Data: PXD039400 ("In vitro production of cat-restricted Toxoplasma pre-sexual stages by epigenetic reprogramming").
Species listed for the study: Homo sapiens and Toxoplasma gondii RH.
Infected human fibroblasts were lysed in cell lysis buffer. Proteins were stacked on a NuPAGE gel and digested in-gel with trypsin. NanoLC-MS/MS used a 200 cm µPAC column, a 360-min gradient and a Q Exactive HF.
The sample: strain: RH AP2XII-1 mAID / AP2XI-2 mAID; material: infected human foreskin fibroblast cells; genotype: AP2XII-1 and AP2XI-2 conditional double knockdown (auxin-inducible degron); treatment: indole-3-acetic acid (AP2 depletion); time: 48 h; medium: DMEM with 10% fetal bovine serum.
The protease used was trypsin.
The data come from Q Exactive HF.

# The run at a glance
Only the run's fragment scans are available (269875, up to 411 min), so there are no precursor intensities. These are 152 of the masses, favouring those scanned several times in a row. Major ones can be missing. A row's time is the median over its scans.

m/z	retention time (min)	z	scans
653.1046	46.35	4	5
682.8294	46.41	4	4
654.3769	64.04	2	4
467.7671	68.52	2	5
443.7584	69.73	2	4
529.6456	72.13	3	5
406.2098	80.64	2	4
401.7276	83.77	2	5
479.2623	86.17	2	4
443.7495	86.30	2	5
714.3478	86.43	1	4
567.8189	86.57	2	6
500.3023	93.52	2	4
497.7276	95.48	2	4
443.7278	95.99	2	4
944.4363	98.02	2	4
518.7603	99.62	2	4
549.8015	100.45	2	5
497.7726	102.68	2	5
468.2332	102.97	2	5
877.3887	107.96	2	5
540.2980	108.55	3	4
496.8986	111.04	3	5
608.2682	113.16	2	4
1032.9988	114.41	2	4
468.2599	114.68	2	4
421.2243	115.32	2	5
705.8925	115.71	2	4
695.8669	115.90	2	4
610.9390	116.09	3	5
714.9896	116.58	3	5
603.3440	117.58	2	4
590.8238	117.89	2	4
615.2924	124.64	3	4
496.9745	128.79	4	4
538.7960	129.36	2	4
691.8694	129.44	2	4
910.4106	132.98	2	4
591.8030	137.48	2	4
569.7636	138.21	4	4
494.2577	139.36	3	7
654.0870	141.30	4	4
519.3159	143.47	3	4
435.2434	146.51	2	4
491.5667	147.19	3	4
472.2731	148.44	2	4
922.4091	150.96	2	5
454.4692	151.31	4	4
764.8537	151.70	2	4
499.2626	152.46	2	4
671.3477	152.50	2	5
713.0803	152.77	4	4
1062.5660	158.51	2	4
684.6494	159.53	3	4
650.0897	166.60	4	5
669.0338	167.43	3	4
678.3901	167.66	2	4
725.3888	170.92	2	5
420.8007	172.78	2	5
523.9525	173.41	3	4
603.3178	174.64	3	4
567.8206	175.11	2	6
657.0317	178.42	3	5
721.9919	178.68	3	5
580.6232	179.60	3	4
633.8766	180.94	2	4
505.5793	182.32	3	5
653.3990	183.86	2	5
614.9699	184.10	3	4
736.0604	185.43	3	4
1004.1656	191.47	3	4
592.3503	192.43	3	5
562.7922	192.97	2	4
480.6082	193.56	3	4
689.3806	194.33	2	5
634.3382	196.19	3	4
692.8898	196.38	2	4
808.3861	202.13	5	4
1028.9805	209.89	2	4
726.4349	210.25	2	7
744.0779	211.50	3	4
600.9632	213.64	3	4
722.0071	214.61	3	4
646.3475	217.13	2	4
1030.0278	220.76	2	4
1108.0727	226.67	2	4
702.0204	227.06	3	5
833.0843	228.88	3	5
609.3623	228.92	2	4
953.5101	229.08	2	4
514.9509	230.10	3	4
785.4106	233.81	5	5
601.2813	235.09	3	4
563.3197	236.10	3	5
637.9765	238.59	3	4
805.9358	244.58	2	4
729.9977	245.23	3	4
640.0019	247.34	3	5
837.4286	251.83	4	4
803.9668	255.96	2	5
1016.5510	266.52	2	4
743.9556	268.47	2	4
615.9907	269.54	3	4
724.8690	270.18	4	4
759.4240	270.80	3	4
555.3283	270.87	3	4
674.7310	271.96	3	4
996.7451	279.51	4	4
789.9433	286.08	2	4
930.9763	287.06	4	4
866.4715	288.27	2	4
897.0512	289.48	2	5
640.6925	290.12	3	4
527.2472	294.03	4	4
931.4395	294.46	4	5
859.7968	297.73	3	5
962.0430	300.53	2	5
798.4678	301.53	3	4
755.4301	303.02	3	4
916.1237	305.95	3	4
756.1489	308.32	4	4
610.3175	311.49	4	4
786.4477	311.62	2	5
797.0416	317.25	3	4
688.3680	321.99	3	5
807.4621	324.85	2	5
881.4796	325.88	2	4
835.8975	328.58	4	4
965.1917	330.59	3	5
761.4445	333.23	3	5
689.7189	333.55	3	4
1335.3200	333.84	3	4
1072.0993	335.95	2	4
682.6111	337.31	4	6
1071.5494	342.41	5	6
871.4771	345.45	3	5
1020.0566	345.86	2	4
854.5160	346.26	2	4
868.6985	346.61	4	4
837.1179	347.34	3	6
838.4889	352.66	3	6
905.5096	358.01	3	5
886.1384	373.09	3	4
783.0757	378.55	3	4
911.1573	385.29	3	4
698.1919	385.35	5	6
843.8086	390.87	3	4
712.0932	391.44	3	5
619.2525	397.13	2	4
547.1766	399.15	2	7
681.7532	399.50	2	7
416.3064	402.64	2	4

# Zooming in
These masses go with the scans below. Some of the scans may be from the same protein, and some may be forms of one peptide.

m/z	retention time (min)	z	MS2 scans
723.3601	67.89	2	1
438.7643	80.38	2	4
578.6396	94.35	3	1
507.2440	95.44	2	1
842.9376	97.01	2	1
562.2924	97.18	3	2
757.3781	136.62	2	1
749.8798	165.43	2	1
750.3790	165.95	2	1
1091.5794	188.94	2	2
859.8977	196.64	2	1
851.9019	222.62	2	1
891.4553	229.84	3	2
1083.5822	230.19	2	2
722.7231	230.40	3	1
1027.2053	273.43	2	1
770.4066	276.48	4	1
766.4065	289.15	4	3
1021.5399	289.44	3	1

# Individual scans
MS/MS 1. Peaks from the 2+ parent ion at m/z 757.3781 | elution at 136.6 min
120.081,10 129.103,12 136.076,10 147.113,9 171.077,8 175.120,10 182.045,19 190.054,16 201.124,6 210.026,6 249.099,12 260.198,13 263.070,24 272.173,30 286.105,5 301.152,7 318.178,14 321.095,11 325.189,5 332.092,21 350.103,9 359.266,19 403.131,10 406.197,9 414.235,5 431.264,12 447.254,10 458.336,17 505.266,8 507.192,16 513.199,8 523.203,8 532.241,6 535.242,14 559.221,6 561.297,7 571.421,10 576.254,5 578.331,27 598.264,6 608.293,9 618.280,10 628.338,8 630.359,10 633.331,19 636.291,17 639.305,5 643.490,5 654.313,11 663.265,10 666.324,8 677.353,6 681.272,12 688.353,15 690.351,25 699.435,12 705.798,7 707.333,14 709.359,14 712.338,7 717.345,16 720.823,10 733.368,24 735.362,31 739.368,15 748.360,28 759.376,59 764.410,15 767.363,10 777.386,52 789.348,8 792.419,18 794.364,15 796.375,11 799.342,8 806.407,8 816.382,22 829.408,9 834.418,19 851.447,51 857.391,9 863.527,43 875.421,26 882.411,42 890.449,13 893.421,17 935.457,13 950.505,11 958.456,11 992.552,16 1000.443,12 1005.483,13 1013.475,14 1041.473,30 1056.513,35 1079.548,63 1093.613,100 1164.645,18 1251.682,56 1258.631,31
Proposed peptide: DM(+15.99)SATEYELVVLK
Match confidence: 99%
Peak annotations: 129.103: y1-H2O, 136.076: imm Y, 147.113: y1, 260.198: y2, 263.070: b2, 286.105: b3-CH4SO, 332.092: b3-H2O, 350.103: b3, 359.266: y3, 403.131: b4-H2O, 406.197: int. YEL, 458.336: y4, 505.266: int. YELV, 523.203: int. TEYE, 535.242: int. EYEL, 571.421: y5, 863.527: y7, 1093.613: y9, 1164.645: y10, 1251.682: y11

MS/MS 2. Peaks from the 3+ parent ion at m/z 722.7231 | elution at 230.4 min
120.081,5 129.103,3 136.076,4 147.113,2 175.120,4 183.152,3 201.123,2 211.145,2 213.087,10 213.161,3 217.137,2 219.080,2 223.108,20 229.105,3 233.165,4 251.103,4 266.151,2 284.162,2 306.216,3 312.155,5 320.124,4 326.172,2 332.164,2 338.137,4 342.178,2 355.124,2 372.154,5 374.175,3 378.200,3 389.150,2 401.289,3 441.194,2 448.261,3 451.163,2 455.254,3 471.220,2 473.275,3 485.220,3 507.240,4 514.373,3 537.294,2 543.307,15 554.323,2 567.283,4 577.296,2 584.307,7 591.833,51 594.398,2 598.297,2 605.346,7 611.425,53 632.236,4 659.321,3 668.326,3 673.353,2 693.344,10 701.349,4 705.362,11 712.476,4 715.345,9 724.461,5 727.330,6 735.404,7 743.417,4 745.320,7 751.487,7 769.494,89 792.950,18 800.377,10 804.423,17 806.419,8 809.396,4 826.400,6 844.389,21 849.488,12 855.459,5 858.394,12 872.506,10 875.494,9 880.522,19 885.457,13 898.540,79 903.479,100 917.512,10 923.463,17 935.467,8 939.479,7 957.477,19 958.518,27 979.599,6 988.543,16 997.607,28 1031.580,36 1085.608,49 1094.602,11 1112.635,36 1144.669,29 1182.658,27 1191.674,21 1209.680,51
Proposed peptide: LVDQQMELPDVEGTPLLIR
Match confidence: 99%
Peak annotations: 175.120: y1, 183.152: int. LP-CO, 211.145: int. LP, 213.087: int. PD, 213.161: b2, 306.216: y5²⁺, 312.155: int. PDV, 326.172: int. LPD, 372.154: int. DQQ, 374.175: int. MEL, 389.150: int. QME, 401.289: y3, 471.220: int. VDQQ, 514.373: y4, 567.283: b5-NH3, 584.307: b5, 594.398: y5-NH3, 605.346: y11²⁺, 611.425: y5, 712.476: y6, 715.345: b6, 751.487: y7-H2O, 769.494: y7, 844.389: b7, 880.522: y8-H2O, 898.540: y8, 957.477: b8, 979.599: y9-H2O, 997.607: y9, 1112.635: y10, 1191.674: y11-H2O, 1209.680: y11

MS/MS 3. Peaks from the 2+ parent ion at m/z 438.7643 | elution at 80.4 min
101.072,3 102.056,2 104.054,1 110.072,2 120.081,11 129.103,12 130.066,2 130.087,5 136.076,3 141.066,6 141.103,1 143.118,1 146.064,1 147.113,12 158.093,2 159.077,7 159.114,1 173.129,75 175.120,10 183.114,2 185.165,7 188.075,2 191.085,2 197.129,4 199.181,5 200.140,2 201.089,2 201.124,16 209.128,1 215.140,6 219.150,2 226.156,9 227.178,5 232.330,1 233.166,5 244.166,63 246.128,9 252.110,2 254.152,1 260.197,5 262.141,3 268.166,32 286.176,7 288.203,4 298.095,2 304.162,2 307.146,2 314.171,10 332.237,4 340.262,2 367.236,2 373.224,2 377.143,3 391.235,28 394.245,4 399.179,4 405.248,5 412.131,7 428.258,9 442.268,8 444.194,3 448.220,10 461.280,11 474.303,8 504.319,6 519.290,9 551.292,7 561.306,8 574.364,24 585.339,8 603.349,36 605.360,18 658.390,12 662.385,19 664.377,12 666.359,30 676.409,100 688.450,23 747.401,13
Proposed peptide: TVATLFPK
Match confidence: 99%
Peak annotations: 120.081: imm F, 129.103: y1-H2O, 130.087: y1-NH3, 147.113: y1, 173.129: a2, 183.114: b2-H2O, 197.129: int. TL-H2O, 201.124: b2, 215.140: int. TL, 226.156: y2-H2O, 244.166: y2, 254.152: b3-H2O, 268.166: int. ATL-H2O, 286.176: int. ATL, 373.224: y3-H2O, 391.235: y3, 504.319: y4, 658.390: y6-H2O, 676.409: y6

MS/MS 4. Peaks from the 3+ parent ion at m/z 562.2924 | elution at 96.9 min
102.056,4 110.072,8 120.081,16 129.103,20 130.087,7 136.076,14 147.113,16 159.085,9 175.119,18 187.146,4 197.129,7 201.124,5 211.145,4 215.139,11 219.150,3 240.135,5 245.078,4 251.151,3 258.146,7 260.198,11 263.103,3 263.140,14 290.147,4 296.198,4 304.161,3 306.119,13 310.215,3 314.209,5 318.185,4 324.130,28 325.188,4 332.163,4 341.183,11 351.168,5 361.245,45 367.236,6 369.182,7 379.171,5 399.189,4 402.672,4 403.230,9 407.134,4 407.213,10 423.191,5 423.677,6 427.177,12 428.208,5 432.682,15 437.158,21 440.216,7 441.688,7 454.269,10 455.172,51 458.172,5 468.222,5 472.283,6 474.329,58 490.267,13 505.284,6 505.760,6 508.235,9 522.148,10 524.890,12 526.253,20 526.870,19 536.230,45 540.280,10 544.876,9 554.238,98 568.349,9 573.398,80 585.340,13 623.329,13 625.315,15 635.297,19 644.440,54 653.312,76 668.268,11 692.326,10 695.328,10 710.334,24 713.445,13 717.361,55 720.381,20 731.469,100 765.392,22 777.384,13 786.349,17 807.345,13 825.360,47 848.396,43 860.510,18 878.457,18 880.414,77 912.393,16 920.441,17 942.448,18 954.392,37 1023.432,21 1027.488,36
Proposed peptide: EGHMVVGDESAVITLK
Match confidence: 99%
Peak annotations: 102.056: a1, 110.072: imm H, 129.103: y1-H2O, 130.087: y1-NH3, 147.113: y1, 187.146: int. IT-CO, 197.129: int. IT-H2O, 215.139: int. IT, 240.135: int. SAV-H2O, 245.078: int. DE, 258.146: int. SAV, 260.198: y2, 306.119: b3-H2O, 314.209: y6-NH3²⁺, 324.130: b3, 361.245: y3, 427.177: a4, 437.158: b4-H2O, 455.172: b4, 474.329: y4, 536.230: b5-H2O, 554.238: b5, 573.398: y5, 625.315: a6, 635.297: b6-H2O, 644.440: y6, 653.312: b6, 692.326: b7-H2O, 710.334: b7, 731.469: y7, 807.345: b8-H2O, 825.360: b8, 860.510: y8, 954.392: b9, 1023.432: b10-H2O

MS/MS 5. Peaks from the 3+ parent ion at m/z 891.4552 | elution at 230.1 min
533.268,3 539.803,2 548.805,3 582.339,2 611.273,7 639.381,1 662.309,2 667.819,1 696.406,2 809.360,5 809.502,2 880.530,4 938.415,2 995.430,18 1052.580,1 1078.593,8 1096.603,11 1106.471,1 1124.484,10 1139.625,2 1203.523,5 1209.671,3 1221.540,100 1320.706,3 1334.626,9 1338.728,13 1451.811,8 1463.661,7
Proposed peptide: KPNLSVGLADTLELPEGEFEAETGR
Match confidence: 99%
Peak annotations: 533.268: y5, 539.803: b11-H2O²⁺, 548.805: b11²⁺, 611.273: y11²⁺, 639.381: b6, 662.309: y6, 667.819: y12²⁺, 696.406: b7, 880.530: b9, 938.415: y8, 995.430: y9, 1078.593: b11-H2O, 1096.603: b11, 1106.471: y10-H2O, 1124.484: y10, 1203.523: y11-H2O, 1209.671: b12, 1221.540: y11, 1320.706: b13-H2O, 1334.626: y12, 1338.728: b13, 1451.811: b14, 1463.661: y13

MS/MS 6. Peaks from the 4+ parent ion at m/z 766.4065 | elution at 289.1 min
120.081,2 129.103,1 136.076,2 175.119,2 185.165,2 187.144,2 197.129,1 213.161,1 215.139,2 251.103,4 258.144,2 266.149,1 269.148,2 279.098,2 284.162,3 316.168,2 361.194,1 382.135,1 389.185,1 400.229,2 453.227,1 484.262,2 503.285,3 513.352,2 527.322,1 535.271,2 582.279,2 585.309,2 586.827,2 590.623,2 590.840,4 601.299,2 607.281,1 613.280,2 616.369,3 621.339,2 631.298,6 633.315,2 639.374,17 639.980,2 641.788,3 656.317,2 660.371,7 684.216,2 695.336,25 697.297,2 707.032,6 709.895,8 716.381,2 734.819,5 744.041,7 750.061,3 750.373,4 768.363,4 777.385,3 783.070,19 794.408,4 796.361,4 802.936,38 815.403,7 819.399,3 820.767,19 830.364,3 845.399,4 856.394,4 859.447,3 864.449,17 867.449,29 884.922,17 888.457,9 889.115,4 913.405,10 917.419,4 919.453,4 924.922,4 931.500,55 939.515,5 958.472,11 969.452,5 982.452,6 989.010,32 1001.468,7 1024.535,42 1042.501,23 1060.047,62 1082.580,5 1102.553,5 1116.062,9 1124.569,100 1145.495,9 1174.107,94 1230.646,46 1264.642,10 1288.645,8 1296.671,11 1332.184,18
Proposed peptide: LTSVAMLVEAADKEGEVFSGPVYLRPQR
Match confidence: 99%
Peak annotations: 120.081: imm F, 136.076: imm Y, 175.119: y1, 185.165: int. LV-CO, 187.144: a2, 197.129: b2-H2O, 213.161: int. LV, 215.139: b2, 258.144: int. KE, 284.162: b3-H2O, 316.168: int. AML, 389.185: int. SVAM, 400.229: y3, 585.309: b6-H2O, 586.827: y10²⁺, 621.339: y16³⁺, 660.371: y11²⁺, 707.032: y19³⁺, 709.895: y12²⁺, 750.061: y20³⁺, 783.070: y21³⁺, 794.408: y14-NH3²⁺, 802.936: y14²⁺, 820.767: y22³⁺, 864.449: y23³⁺, 867.449: y15²⁺, 888.457: b25³⁺, 931.500: y16²⁺, 989.010: y17²⁺, 1024.535: y18²⁺, 1060.047: y19²⁺, 1116.062: b22²⁺, 1124.569: y20²⁺, 1174.107: y21²⁺, 1230.646: y22²⁺, 1332.184: b25²⁺

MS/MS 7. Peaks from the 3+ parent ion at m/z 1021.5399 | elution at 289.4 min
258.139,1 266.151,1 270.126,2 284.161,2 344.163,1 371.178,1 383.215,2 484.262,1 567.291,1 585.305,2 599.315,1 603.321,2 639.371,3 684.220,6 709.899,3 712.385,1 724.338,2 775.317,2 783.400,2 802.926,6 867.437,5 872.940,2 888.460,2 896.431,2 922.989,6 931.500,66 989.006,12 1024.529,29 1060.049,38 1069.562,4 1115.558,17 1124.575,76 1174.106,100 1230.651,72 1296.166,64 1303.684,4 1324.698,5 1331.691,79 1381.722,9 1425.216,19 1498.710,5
The same neutral mass as scan 6, in a different charge state and at about the same time. Recurring here: scan 6's y15²⁺, y16²⁺, y17²⁺, y18²⁺, y19²⁺, y20²⁺, y21²⁺ and y22²⁺.
Proposed peptide: LTSVAMLVEAADKEGEVFSGPVYLRPQR
Match confidence: 90%
Peak annotations: 284.161: b3-H2O, 585.305: b6-H2O, 603.321: b6, 709.899: y12²⁺, 802.926: y14²⁺, 867.437: y15²⁺, 922.989: y16-NH3²⁺, 931.500: y16²⁺, 989.006: y17²⁺, 1024.529: y18²⁺, 1060.049: y19²⁺, 1115.558: y20-H2O²⁺, 1124.575: y20²⁺, 1174.106: y21²⁺, 1230.651: y22²⁺, 1296.166: y23²⁺, 1331.691: y24²⁺

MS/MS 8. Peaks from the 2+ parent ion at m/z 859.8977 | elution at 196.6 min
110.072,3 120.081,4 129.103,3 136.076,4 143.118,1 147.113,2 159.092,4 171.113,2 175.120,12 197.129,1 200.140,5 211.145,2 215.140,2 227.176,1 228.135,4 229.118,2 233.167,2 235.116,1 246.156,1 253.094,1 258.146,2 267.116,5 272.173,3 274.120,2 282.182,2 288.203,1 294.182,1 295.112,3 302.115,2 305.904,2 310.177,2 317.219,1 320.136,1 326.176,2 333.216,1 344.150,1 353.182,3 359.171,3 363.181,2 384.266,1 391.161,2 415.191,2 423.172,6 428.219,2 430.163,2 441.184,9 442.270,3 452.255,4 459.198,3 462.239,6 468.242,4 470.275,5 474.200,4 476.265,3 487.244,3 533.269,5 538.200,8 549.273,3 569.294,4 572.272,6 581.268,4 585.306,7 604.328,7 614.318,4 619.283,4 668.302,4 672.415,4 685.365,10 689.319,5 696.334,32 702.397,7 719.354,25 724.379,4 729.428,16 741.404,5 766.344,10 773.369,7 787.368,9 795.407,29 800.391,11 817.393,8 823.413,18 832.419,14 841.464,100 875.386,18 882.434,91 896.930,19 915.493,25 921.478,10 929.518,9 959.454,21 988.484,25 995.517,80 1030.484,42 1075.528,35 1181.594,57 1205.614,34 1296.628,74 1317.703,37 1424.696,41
Proposed peptide: M(+15.99)FQDWLSVYATADR
Match confidence: 99%
Peak annotations: 120.081: imm F, 136.076: imm Y, 159.092: imm W, 175.120: y1, 267.116: a2, 274.120: int. DW-CO, 295.112: b2, 302.115: int. DW, 359.171: b3-CH4SO, 391.161: int. FQD, 423.172: b3, 462.239: y4, 474.200: b4-CH4SO, 533.269: y5, 538.200: b4, 696.334: y6, 773.369: b6-CH4SO, 795.407: y7, 882.434: y8, 995.517: y9, 1181.594: y10, 1296.628: y11, 1424.696: y12
Likely interfering peptide: QVVSAAFHPILGNLVATASDDHSVK [z=3] - 147.113: y1, 228.135: b2, 333.216: y3, 470.275: y4, 585.306: y5, 959.454: y9, 1030.484: y10

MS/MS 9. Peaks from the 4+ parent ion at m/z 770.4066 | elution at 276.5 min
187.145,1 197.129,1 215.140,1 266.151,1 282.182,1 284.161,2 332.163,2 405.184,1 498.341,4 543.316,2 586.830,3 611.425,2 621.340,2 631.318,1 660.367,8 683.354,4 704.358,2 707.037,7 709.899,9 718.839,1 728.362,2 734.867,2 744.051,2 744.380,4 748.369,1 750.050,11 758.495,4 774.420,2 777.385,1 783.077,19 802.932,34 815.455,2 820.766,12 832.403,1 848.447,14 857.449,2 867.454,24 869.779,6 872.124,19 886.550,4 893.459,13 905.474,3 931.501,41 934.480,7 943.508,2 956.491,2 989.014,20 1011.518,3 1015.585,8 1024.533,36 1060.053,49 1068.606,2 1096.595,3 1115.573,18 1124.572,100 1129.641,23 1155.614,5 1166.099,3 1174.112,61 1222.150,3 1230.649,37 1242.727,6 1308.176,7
Against scan 7, this peptide measures about 16.00 Da heavier. The peaks in common include that scan's y15²⁺, y16²⁺, y17²⁺, y18²⁺, y19²⁺, y20²⁺, y21²⁺ and y22²⁺.
Proposed peptide: LTSVAM(+15.99)LVEAADKEGEVFSGPVYLRPQR
Match confidence: 99%
Peak annotations: 187.145: a2, 197.129: b2-H2O, 215.140: b2, 284.161: b3-H2O, 332.163: int. AM(+15.99)L, 543.316: y9²⁺, 586.830: y10²⁺, 621.340: y16³⁺, 660.367: y11²⁺, 683.354: y18³⁺, 707.037: y19³⁺, 709.899: y12²⁺, 750.050: y20³⁺, 774.420: y13²⁺, 783.077: y21³⁺, 802.932: y14²⁺, 815.455: y6-NH3, 820.766: y22³⁺, 867.454: y15²⁺, 869.779: y23³⁺, 893.459: y24³⁺, 931.501: y16²⁺, 989.014: y17²⁺, 1024.533: y18²⁺, 1060.053: y19²⁺, 1068.606: y9-NH3, 1124.572: y20²⁺, 1174.112: y21²⁺, 1230.649: y22²⁺

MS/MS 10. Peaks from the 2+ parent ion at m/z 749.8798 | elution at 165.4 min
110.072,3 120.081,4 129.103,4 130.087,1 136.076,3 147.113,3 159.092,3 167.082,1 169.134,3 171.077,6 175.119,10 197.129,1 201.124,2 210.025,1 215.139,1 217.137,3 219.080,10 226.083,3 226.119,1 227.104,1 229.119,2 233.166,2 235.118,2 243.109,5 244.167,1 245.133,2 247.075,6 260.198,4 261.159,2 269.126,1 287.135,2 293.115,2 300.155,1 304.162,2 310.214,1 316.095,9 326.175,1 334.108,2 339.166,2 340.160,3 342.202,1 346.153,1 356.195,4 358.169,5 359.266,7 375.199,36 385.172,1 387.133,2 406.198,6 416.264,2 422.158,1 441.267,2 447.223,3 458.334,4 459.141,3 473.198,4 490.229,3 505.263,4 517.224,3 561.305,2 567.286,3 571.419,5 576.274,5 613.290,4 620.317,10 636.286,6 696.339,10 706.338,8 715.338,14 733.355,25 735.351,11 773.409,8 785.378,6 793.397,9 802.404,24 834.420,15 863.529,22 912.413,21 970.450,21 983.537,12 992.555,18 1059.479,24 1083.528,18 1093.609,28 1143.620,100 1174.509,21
Proposed peptide: DMSATEYELVVLK selected as M+1
Match confidence: 99%
Peak annotations: 129.103: y1-H2O, 130.087: y1-NH3, 136.076: imm Y, 147.113: y1, 219.080: a2, 247.075: b2, 260.198: y2, 316.095: b3-H2O, 334.108: b3, 359.266: y3, 387.133: b4-H2O, 458.334: y4, 571.419: y5, 863.529: y7, 1093.609: y9

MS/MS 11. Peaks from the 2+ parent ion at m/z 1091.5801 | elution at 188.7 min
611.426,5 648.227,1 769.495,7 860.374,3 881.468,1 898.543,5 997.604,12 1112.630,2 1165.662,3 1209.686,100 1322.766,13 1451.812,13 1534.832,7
Relative to scan 2, this peptide measures about 16.00 Da heavier. Recurring here: scan 2's y5, y7, y8, y9, y10 and y11. Shifted by that mass: scan 2's b7 to 860.374.
Proposed peptide: LVDQQM(+15.99)ELPDVEGTPLLIR
Match confidence: 90%
Peak annotations: 611.426: y5, 769.495: y7, 860.374: b7, 898.543: y8, 997.604: y9, 1112.630: y10, 1209.686: y11, 1322.766: y12, 1451.812: y13

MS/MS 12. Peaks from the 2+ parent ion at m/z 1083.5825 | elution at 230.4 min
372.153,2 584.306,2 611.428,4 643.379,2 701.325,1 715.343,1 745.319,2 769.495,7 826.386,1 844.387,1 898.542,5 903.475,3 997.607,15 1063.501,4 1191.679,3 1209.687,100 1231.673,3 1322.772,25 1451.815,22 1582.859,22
Same neutral mass as scan 2, at another charge and at about the same time. The peaks in common include scan 2's b5, b6, b7, y5, y7, y8, y9 and y11.
Proposed peptide: LVDQQMELPDVEGTPLLIR
Match confidence: 90%
Peak annotations: 372.153: int. DQQ, 584.306: b5, 611.428: y5, 715.343: b6, 769.495: y7, 826.386: b7-H2O, 844.387: b7, 898.542: y8, 997.607: y9, 1191.679: y11-H2O, 1209.687: y11, 1322.772: y12, 1451.815: y13, 1582.859: y14

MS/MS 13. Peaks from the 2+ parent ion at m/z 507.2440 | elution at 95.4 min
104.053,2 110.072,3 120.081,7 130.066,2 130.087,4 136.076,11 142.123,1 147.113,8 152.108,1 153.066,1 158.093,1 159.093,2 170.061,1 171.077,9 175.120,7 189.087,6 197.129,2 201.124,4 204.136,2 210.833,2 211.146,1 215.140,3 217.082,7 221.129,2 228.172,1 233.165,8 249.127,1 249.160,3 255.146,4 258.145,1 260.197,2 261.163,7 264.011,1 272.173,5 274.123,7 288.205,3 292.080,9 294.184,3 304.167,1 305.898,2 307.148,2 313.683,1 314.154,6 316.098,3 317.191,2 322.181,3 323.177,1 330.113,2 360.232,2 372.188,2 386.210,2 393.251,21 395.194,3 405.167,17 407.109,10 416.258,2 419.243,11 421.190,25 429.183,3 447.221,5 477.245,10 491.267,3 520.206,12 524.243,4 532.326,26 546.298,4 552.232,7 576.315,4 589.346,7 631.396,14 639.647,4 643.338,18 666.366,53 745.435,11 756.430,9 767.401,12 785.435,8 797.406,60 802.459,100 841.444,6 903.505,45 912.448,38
Proposed peptide: TDMC(+57.02)LFVK
Match confidence: 99%
Peak annotations: 104.053: imm M, 120.081: imm F, 130.087: y1-NH3, 147.113: y1, 189.087: a2, 217.082: b2, 228.172: y2-H2O, 330.113: b3-H2O, 393.251: y3, 405.167: int. MC(+57.02)L, 407.109: int. DMC(+57.02), 421.190: int. C(+57.02)LF, 552.232: int. MC(+57.02)LF, 666.366: y5, 797.406: y6

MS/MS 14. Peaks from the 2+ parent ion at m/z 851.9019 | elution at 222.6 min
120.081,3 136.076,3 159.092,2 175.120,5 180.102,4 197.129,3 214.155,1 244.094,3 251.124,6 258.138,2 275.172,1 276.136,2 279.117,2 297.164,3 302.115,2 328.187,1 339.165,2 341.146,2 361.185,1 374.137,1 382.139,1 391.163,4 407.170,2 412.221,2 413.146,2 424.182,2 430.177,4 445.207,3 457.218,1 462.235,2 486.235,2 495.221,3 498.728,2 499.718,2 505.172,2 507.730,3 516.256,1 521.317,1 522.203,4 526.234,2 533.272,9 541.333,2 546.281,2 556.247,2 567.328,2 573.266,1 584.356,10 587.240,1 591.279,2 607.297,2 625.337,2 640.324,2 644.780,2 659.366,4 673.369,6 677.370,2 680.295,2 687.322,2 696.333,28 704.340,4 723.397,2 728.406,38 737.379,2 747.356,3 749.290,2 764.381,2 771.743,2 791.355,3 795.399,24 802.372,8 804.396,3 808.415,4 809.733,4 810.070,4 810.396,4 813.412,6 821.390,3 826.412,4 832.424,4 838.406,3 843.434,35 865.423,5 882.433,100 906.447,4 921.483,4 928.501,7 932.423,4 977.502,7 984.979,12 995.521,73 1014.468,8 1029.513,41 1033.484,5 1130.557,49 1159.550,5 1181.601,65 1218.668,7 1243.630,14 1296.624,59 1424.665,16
Against scan 8, this peptide measures about 15.99 Da lighter. Shared peaks include scan 8's y4, y5, y6, y7, y8, y9, y10 and y11. Shifted by that mass: that scan's b2 to 279.117, b4 to 522.203.
Proposed peptide: MFQDWLSVYATADR
Match confidence: 99%
Peak annotations: 120.081: imm F, 136.076: imm Y, 159.092: imm W, 175.120: y1, 244.094: int. QD, 251.124: a2, 276.136: int. FQ, 279.117: b2, 302.115: int. DW, 361.185: y3, 391.163: int. FQD, 430.177: int. QDW, 445.207: y4-NH3, 462.235: y4, 505.172: b4-NH3, 522.203: b4, 533.272: y5, 696.333: y6, 704.340: y12-NH3²⁺, 795.399: y7, 882.433: y8, 977.502: y9-H2O, 995.521: y9, 1181.601: y10, 1296.624: y11

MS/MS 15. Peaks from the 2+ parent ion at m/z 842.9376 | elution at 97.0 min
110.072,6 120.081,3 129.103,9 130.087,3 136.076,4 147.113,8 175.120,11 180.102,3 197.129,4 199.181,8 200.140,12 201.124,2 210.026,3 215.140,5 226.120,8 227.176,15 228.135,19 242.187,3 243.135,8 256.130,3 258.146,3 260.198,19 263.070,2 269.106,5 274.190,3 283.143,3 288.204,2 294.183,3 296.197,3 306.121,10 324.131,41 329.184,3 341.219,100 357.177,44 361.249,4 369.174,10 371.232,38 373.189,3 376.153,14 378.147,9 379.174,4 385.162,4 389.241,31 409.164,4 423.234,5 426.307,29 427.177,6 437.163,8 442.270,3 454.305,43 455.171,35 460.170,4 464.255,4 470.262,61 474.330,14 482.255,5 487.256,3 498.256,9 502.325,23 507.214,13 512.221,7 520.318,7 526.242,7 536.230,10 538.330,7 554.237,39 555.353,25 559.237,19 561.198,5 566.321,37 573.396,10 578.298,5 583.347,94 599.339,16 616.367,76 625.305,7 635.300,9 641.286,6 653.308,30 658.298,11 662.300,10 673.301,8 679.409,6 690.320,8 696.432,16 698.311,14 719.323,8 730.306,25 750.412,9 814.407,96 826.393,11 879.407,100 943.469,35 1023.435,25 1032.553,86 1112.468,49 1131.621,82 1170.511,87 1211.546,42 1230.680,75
Same neutral mass as scan 4, at another charge and at about the same time. The peaks in common include scan 4's b4, b5, b6, y1, y2, y3, y4 and y5.
Proposed peptide: EGHMVVGDESAVITLK
Match confidence: 99%
Peak annotations: 110.072: imm H, 129.103: y1-H2O, 130.087: y1-NH3, 147.113: y1, 242.187: y2-H2O, 258.146: int. SAV, 260.198: y2, 306.121: b3-H2O, 324.131: b3, 361.249: y3, 371.232: int. SAVI, 427.177: a4, 437.163: b4-H2O, 455.171: b4, 474.330: y4, 512.221: b10-H2O²⁺, 526.242: a5, 536.230: b5-H2O, 554.237: b5, 566.321: y11²⁺, 573.396: y5, 635.300: b6-H2O, 653.308: b6, 1023.435: b10-H2O, 1032.553: y10, 1112.468: b11, 1131.621: y11, 1211.546: b12, 1230.680: y12

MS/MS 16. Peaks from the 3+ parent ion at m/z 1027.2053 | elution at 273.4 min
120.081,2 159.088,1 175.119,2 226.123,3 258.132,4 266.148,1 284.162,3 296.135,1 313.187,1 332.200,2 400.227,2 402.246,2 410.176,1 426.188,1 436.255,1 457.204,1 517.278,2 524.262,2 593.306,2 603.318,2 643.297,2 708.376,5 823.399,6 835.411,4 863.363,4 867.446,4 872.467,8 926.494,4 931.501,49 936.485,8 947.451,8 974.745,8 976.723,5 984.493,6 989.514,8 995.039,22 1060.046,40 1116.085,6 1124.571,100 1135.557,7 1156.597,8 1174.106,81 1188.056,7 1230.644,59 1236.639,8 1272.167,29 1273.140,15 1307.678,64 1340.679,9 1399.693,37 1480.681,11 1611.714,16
Proposed peptide: LTSVAM(+15.99)LVEAADKEGEVFSGPVYLRPQR selected as M+1
Match confidence: 90%
Peak annotations: 120.081: imm F, 175.119: y1, 284.162: b3-H2O, 400.227: y3, 867.446: y15²⁺, 931.501: y16²⁺, 1060.046: y19²⁺, 1124.571: y20²⁺, 1174.106: y21²⁺, 1230.644: y22²⁺

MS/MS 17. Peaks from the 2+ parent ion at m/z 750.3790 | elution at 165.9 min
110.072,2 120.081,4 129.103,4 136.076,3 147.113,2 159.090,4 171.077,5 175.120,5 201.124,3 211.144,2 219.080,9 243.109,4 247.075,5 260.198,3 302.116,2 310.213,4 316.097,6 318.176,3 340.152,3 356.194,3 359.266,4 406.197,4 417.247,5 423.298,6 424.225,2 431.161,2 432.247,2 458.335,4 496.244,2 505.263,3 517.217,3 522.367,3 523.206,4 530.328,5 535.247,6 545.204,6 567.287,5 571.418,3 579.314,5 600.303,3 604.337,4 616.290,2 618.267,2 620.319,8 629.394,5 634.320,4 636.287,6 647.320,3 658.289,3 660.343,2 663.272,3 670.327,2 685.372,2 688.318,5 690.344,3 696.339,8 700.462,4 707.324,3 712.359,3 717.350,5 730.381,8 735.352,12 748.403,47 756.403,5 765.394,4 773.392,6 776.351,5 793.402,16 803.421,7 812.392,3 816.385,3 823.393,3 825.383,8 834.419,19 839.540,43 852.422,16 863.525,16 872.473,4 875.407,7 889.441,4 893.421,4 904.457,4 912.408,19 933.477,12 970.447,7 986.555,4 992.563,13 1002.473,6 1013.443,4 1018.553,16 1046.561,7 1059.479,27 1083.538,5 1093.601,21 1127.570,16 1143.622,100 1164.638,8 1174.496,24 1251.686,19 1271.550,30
Proposed peptide: DMSATEYELVVLK selected as M+2
Match confidence: 90%
Peak annotations: 129.103: y1-H2O, 136.076: imm Y, 147.113: y1, 219.080: a2, 247.075: b2, 260.198: y2, 316.097: b3-H2O, 359.266: y3, 458.335: y4, 571.418: y5, 700.462: y6, 863.525: y7, 992.563: y8, 1251.686: y11

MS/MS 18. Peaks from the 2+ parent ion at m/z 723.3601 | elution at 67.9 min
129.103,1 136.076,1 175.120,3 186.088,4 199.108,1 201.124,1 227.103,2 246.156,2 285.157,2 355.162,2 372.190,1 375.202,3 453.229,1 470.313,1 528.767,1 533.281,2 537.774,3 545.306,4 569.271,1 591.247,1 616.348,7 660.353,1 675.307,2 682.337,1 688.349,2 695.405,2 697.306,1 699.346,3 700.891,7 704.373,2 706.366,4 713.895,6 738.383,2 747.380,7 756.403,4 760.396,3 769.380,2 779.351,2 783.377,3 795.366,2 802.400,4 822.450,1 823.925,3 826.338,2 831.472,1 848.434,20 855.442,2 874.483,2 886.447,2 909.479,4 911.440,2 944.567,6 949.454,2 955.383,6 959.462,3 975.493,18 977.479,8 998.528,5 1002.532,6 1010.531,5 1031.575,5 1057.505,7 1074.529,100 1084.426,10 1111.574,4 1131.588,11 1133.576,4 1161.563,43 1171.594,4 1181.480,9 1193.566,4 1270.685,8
Proposed peptide: ANVSPETMAGIEAR
Match confidence: 99%
Peak annotations: 175.120: y1, 186.088: b2, 199.108: int. PE-CO, 227.103: int. PE, 246.156: y2, 285.157: b3, 355.162: b4-NH3, 372.190: b4, 375.202: y3, 528.767: y10-H2O²⁺, 537.774: y10²⁺, 545.306: y5, 616.348: y6, 747.380: y7, 848.434: y8, 959.462: y9-H2O, 977.479: y9, 1057.505: y10-NH3, 1074.529: y10, 1161.563: y11
Likely interfering peptide: VTLRPYLTPNDR [z=2] - 201.124: b2, 470.313: b4, 944.567: b8, 975.493: y8, 1131.588: y9, 1270.685: b11

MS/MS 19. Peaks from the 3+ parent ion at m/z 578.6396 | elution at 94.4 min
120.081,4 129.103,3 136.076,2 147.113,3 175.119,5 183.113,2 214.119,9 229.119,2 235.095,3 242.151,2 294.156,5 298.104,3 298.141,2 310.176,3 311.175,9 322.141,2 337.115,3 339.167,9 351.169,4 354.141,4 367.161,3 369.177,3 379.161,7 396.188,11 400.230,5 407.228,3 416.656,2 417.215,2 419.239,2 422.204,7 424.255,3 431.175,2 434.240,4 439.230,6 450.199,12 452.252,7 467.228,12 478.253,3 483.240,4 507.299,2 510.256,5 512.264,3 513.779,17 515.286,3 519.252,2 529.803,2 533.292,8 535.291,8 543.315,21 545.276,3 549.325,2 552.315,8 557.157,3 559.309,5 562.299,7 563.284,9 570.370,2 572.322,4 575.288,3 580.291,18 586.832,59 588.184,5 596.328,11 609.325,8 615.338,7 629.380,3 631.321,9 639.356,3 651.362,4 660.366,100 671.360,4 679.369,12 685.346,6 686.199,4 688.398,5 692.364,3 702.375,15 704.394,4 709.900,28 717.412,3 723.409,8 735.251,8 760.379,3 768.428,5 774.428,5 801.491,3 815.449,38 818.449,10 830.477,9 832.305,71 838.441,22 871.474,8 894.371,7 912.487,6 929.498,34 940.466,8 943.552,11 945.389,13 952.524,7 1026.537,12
Against scan 6, this peptide measures about 1328.70 Da lighter. Shared peaks include that scan's y1, y3, y10²⁺, y11²⁺ and y12²⁺.
Proposed peptide: EGEVFSGPVYLRPQR
Match confidence: 99%
Peak annotations: 120.081: imm F, 136.076: imm Y, 175.119: y1, 298.104: b3-H2O, 400.230: y3, 417.215: int. GPVY, 543.315: y9²⁺, 586.832: y10²⁺, 629.380: int. PVYLR, 651.362: y11-H2O²⁺, 660.366: y11²⁺, 709.900: y12²⁺, 774.428: y13²⁺, 815.449: y6-NH3

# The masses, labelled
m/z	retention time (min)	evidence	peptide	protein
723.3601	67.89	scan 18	ANVSPETMAGIEAR	Nuclear factor NF7 (B9QD54)
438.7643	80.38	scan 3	TVATLFPK	Nuclear factor NF7 (B9QD54)
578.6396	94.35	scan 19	EGEVFSGPVYLRPQR	Nuclear factor NF7 (B9QD54)
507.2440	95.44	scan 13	TDMC(+57.02)LFVK	Nuclear factor NF7 (B9QD54)
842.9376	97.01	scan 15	EGHMVVGDESAVITLK	Nuclear factor NF7 (B9QD54)
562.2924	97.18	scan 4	EGHMVVGDESAVITLK	Nuclear factor NF7 (B9QD54)
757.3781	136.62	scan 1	DM(+15.99)SATEYELVVLK	Nuclear factor NF7 (B9QD54)
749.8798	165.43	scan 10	DMSATEYELVVLK selected as M+1	Nuclear factor NF7 (B9QD54)
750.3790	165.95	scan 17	DMSATEYELVVLK selected as M+2	Nuclear factor NF7 (B9QD54)
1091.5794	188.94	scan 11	LVDQQM(+15.99)ELPDVEGTPLLIR	Nuclear factor NF7 (B9QD54)
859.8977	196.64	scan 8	M(+15.99)FQDWLSVYATADR	Nuclear factor NF7 (B9QD54)
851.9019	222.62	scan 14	MFQDWLSVYATADR	Nuclear factor NF7 (B9QD54)
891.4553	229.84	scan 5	KPNLSVGLADTLELPEGEFEAETGR	Nuclear factor NF7 (B9QD54)
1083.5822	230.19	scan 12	LVDQQMELPDVEGTPLLIR	Nuclear factor NF7 (B9QD54)
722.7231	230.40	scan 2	LVDQQMELPDVEGTPLLIR	Nuclear factor NF7 (B9QD54)
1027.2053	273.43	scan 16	LTSVAM(+15.99)LVEAADKEGEVFSGPVYLRPQR selected as M+1	Nuclear factor NF7 (B9QD54)
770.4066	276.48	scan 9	LTSVAM(+15.99)LVEAADKEGEVFSGPVYLRPQR	Nuclear factor NF7 (B9QD54)
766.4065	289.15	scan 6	LTSVAMLVEAADKEGEVFSGPVYLRPQR	Nuclear factor NF7 (B9QD54)
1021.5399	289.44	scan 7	LTSVAMLVEAADKEGEVFSGPVYLRPQR	Nuclear factor NF7 (B9QD54)

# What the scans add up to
- Scans 1, 2, 3, 4, 5, 6, 7, 8, 9, 10, 11, 12, 13, 14, 15, 16, 17, 18 and 19: 10 peptides of Nuclear factor NF7 (BN1205_002980, B9QD54, Toxoplasma gondii). These scans cover residues 2-9, 48-61, 83-110, 124-156, 236-249, 374-408 and 450-462 of its 497 residues.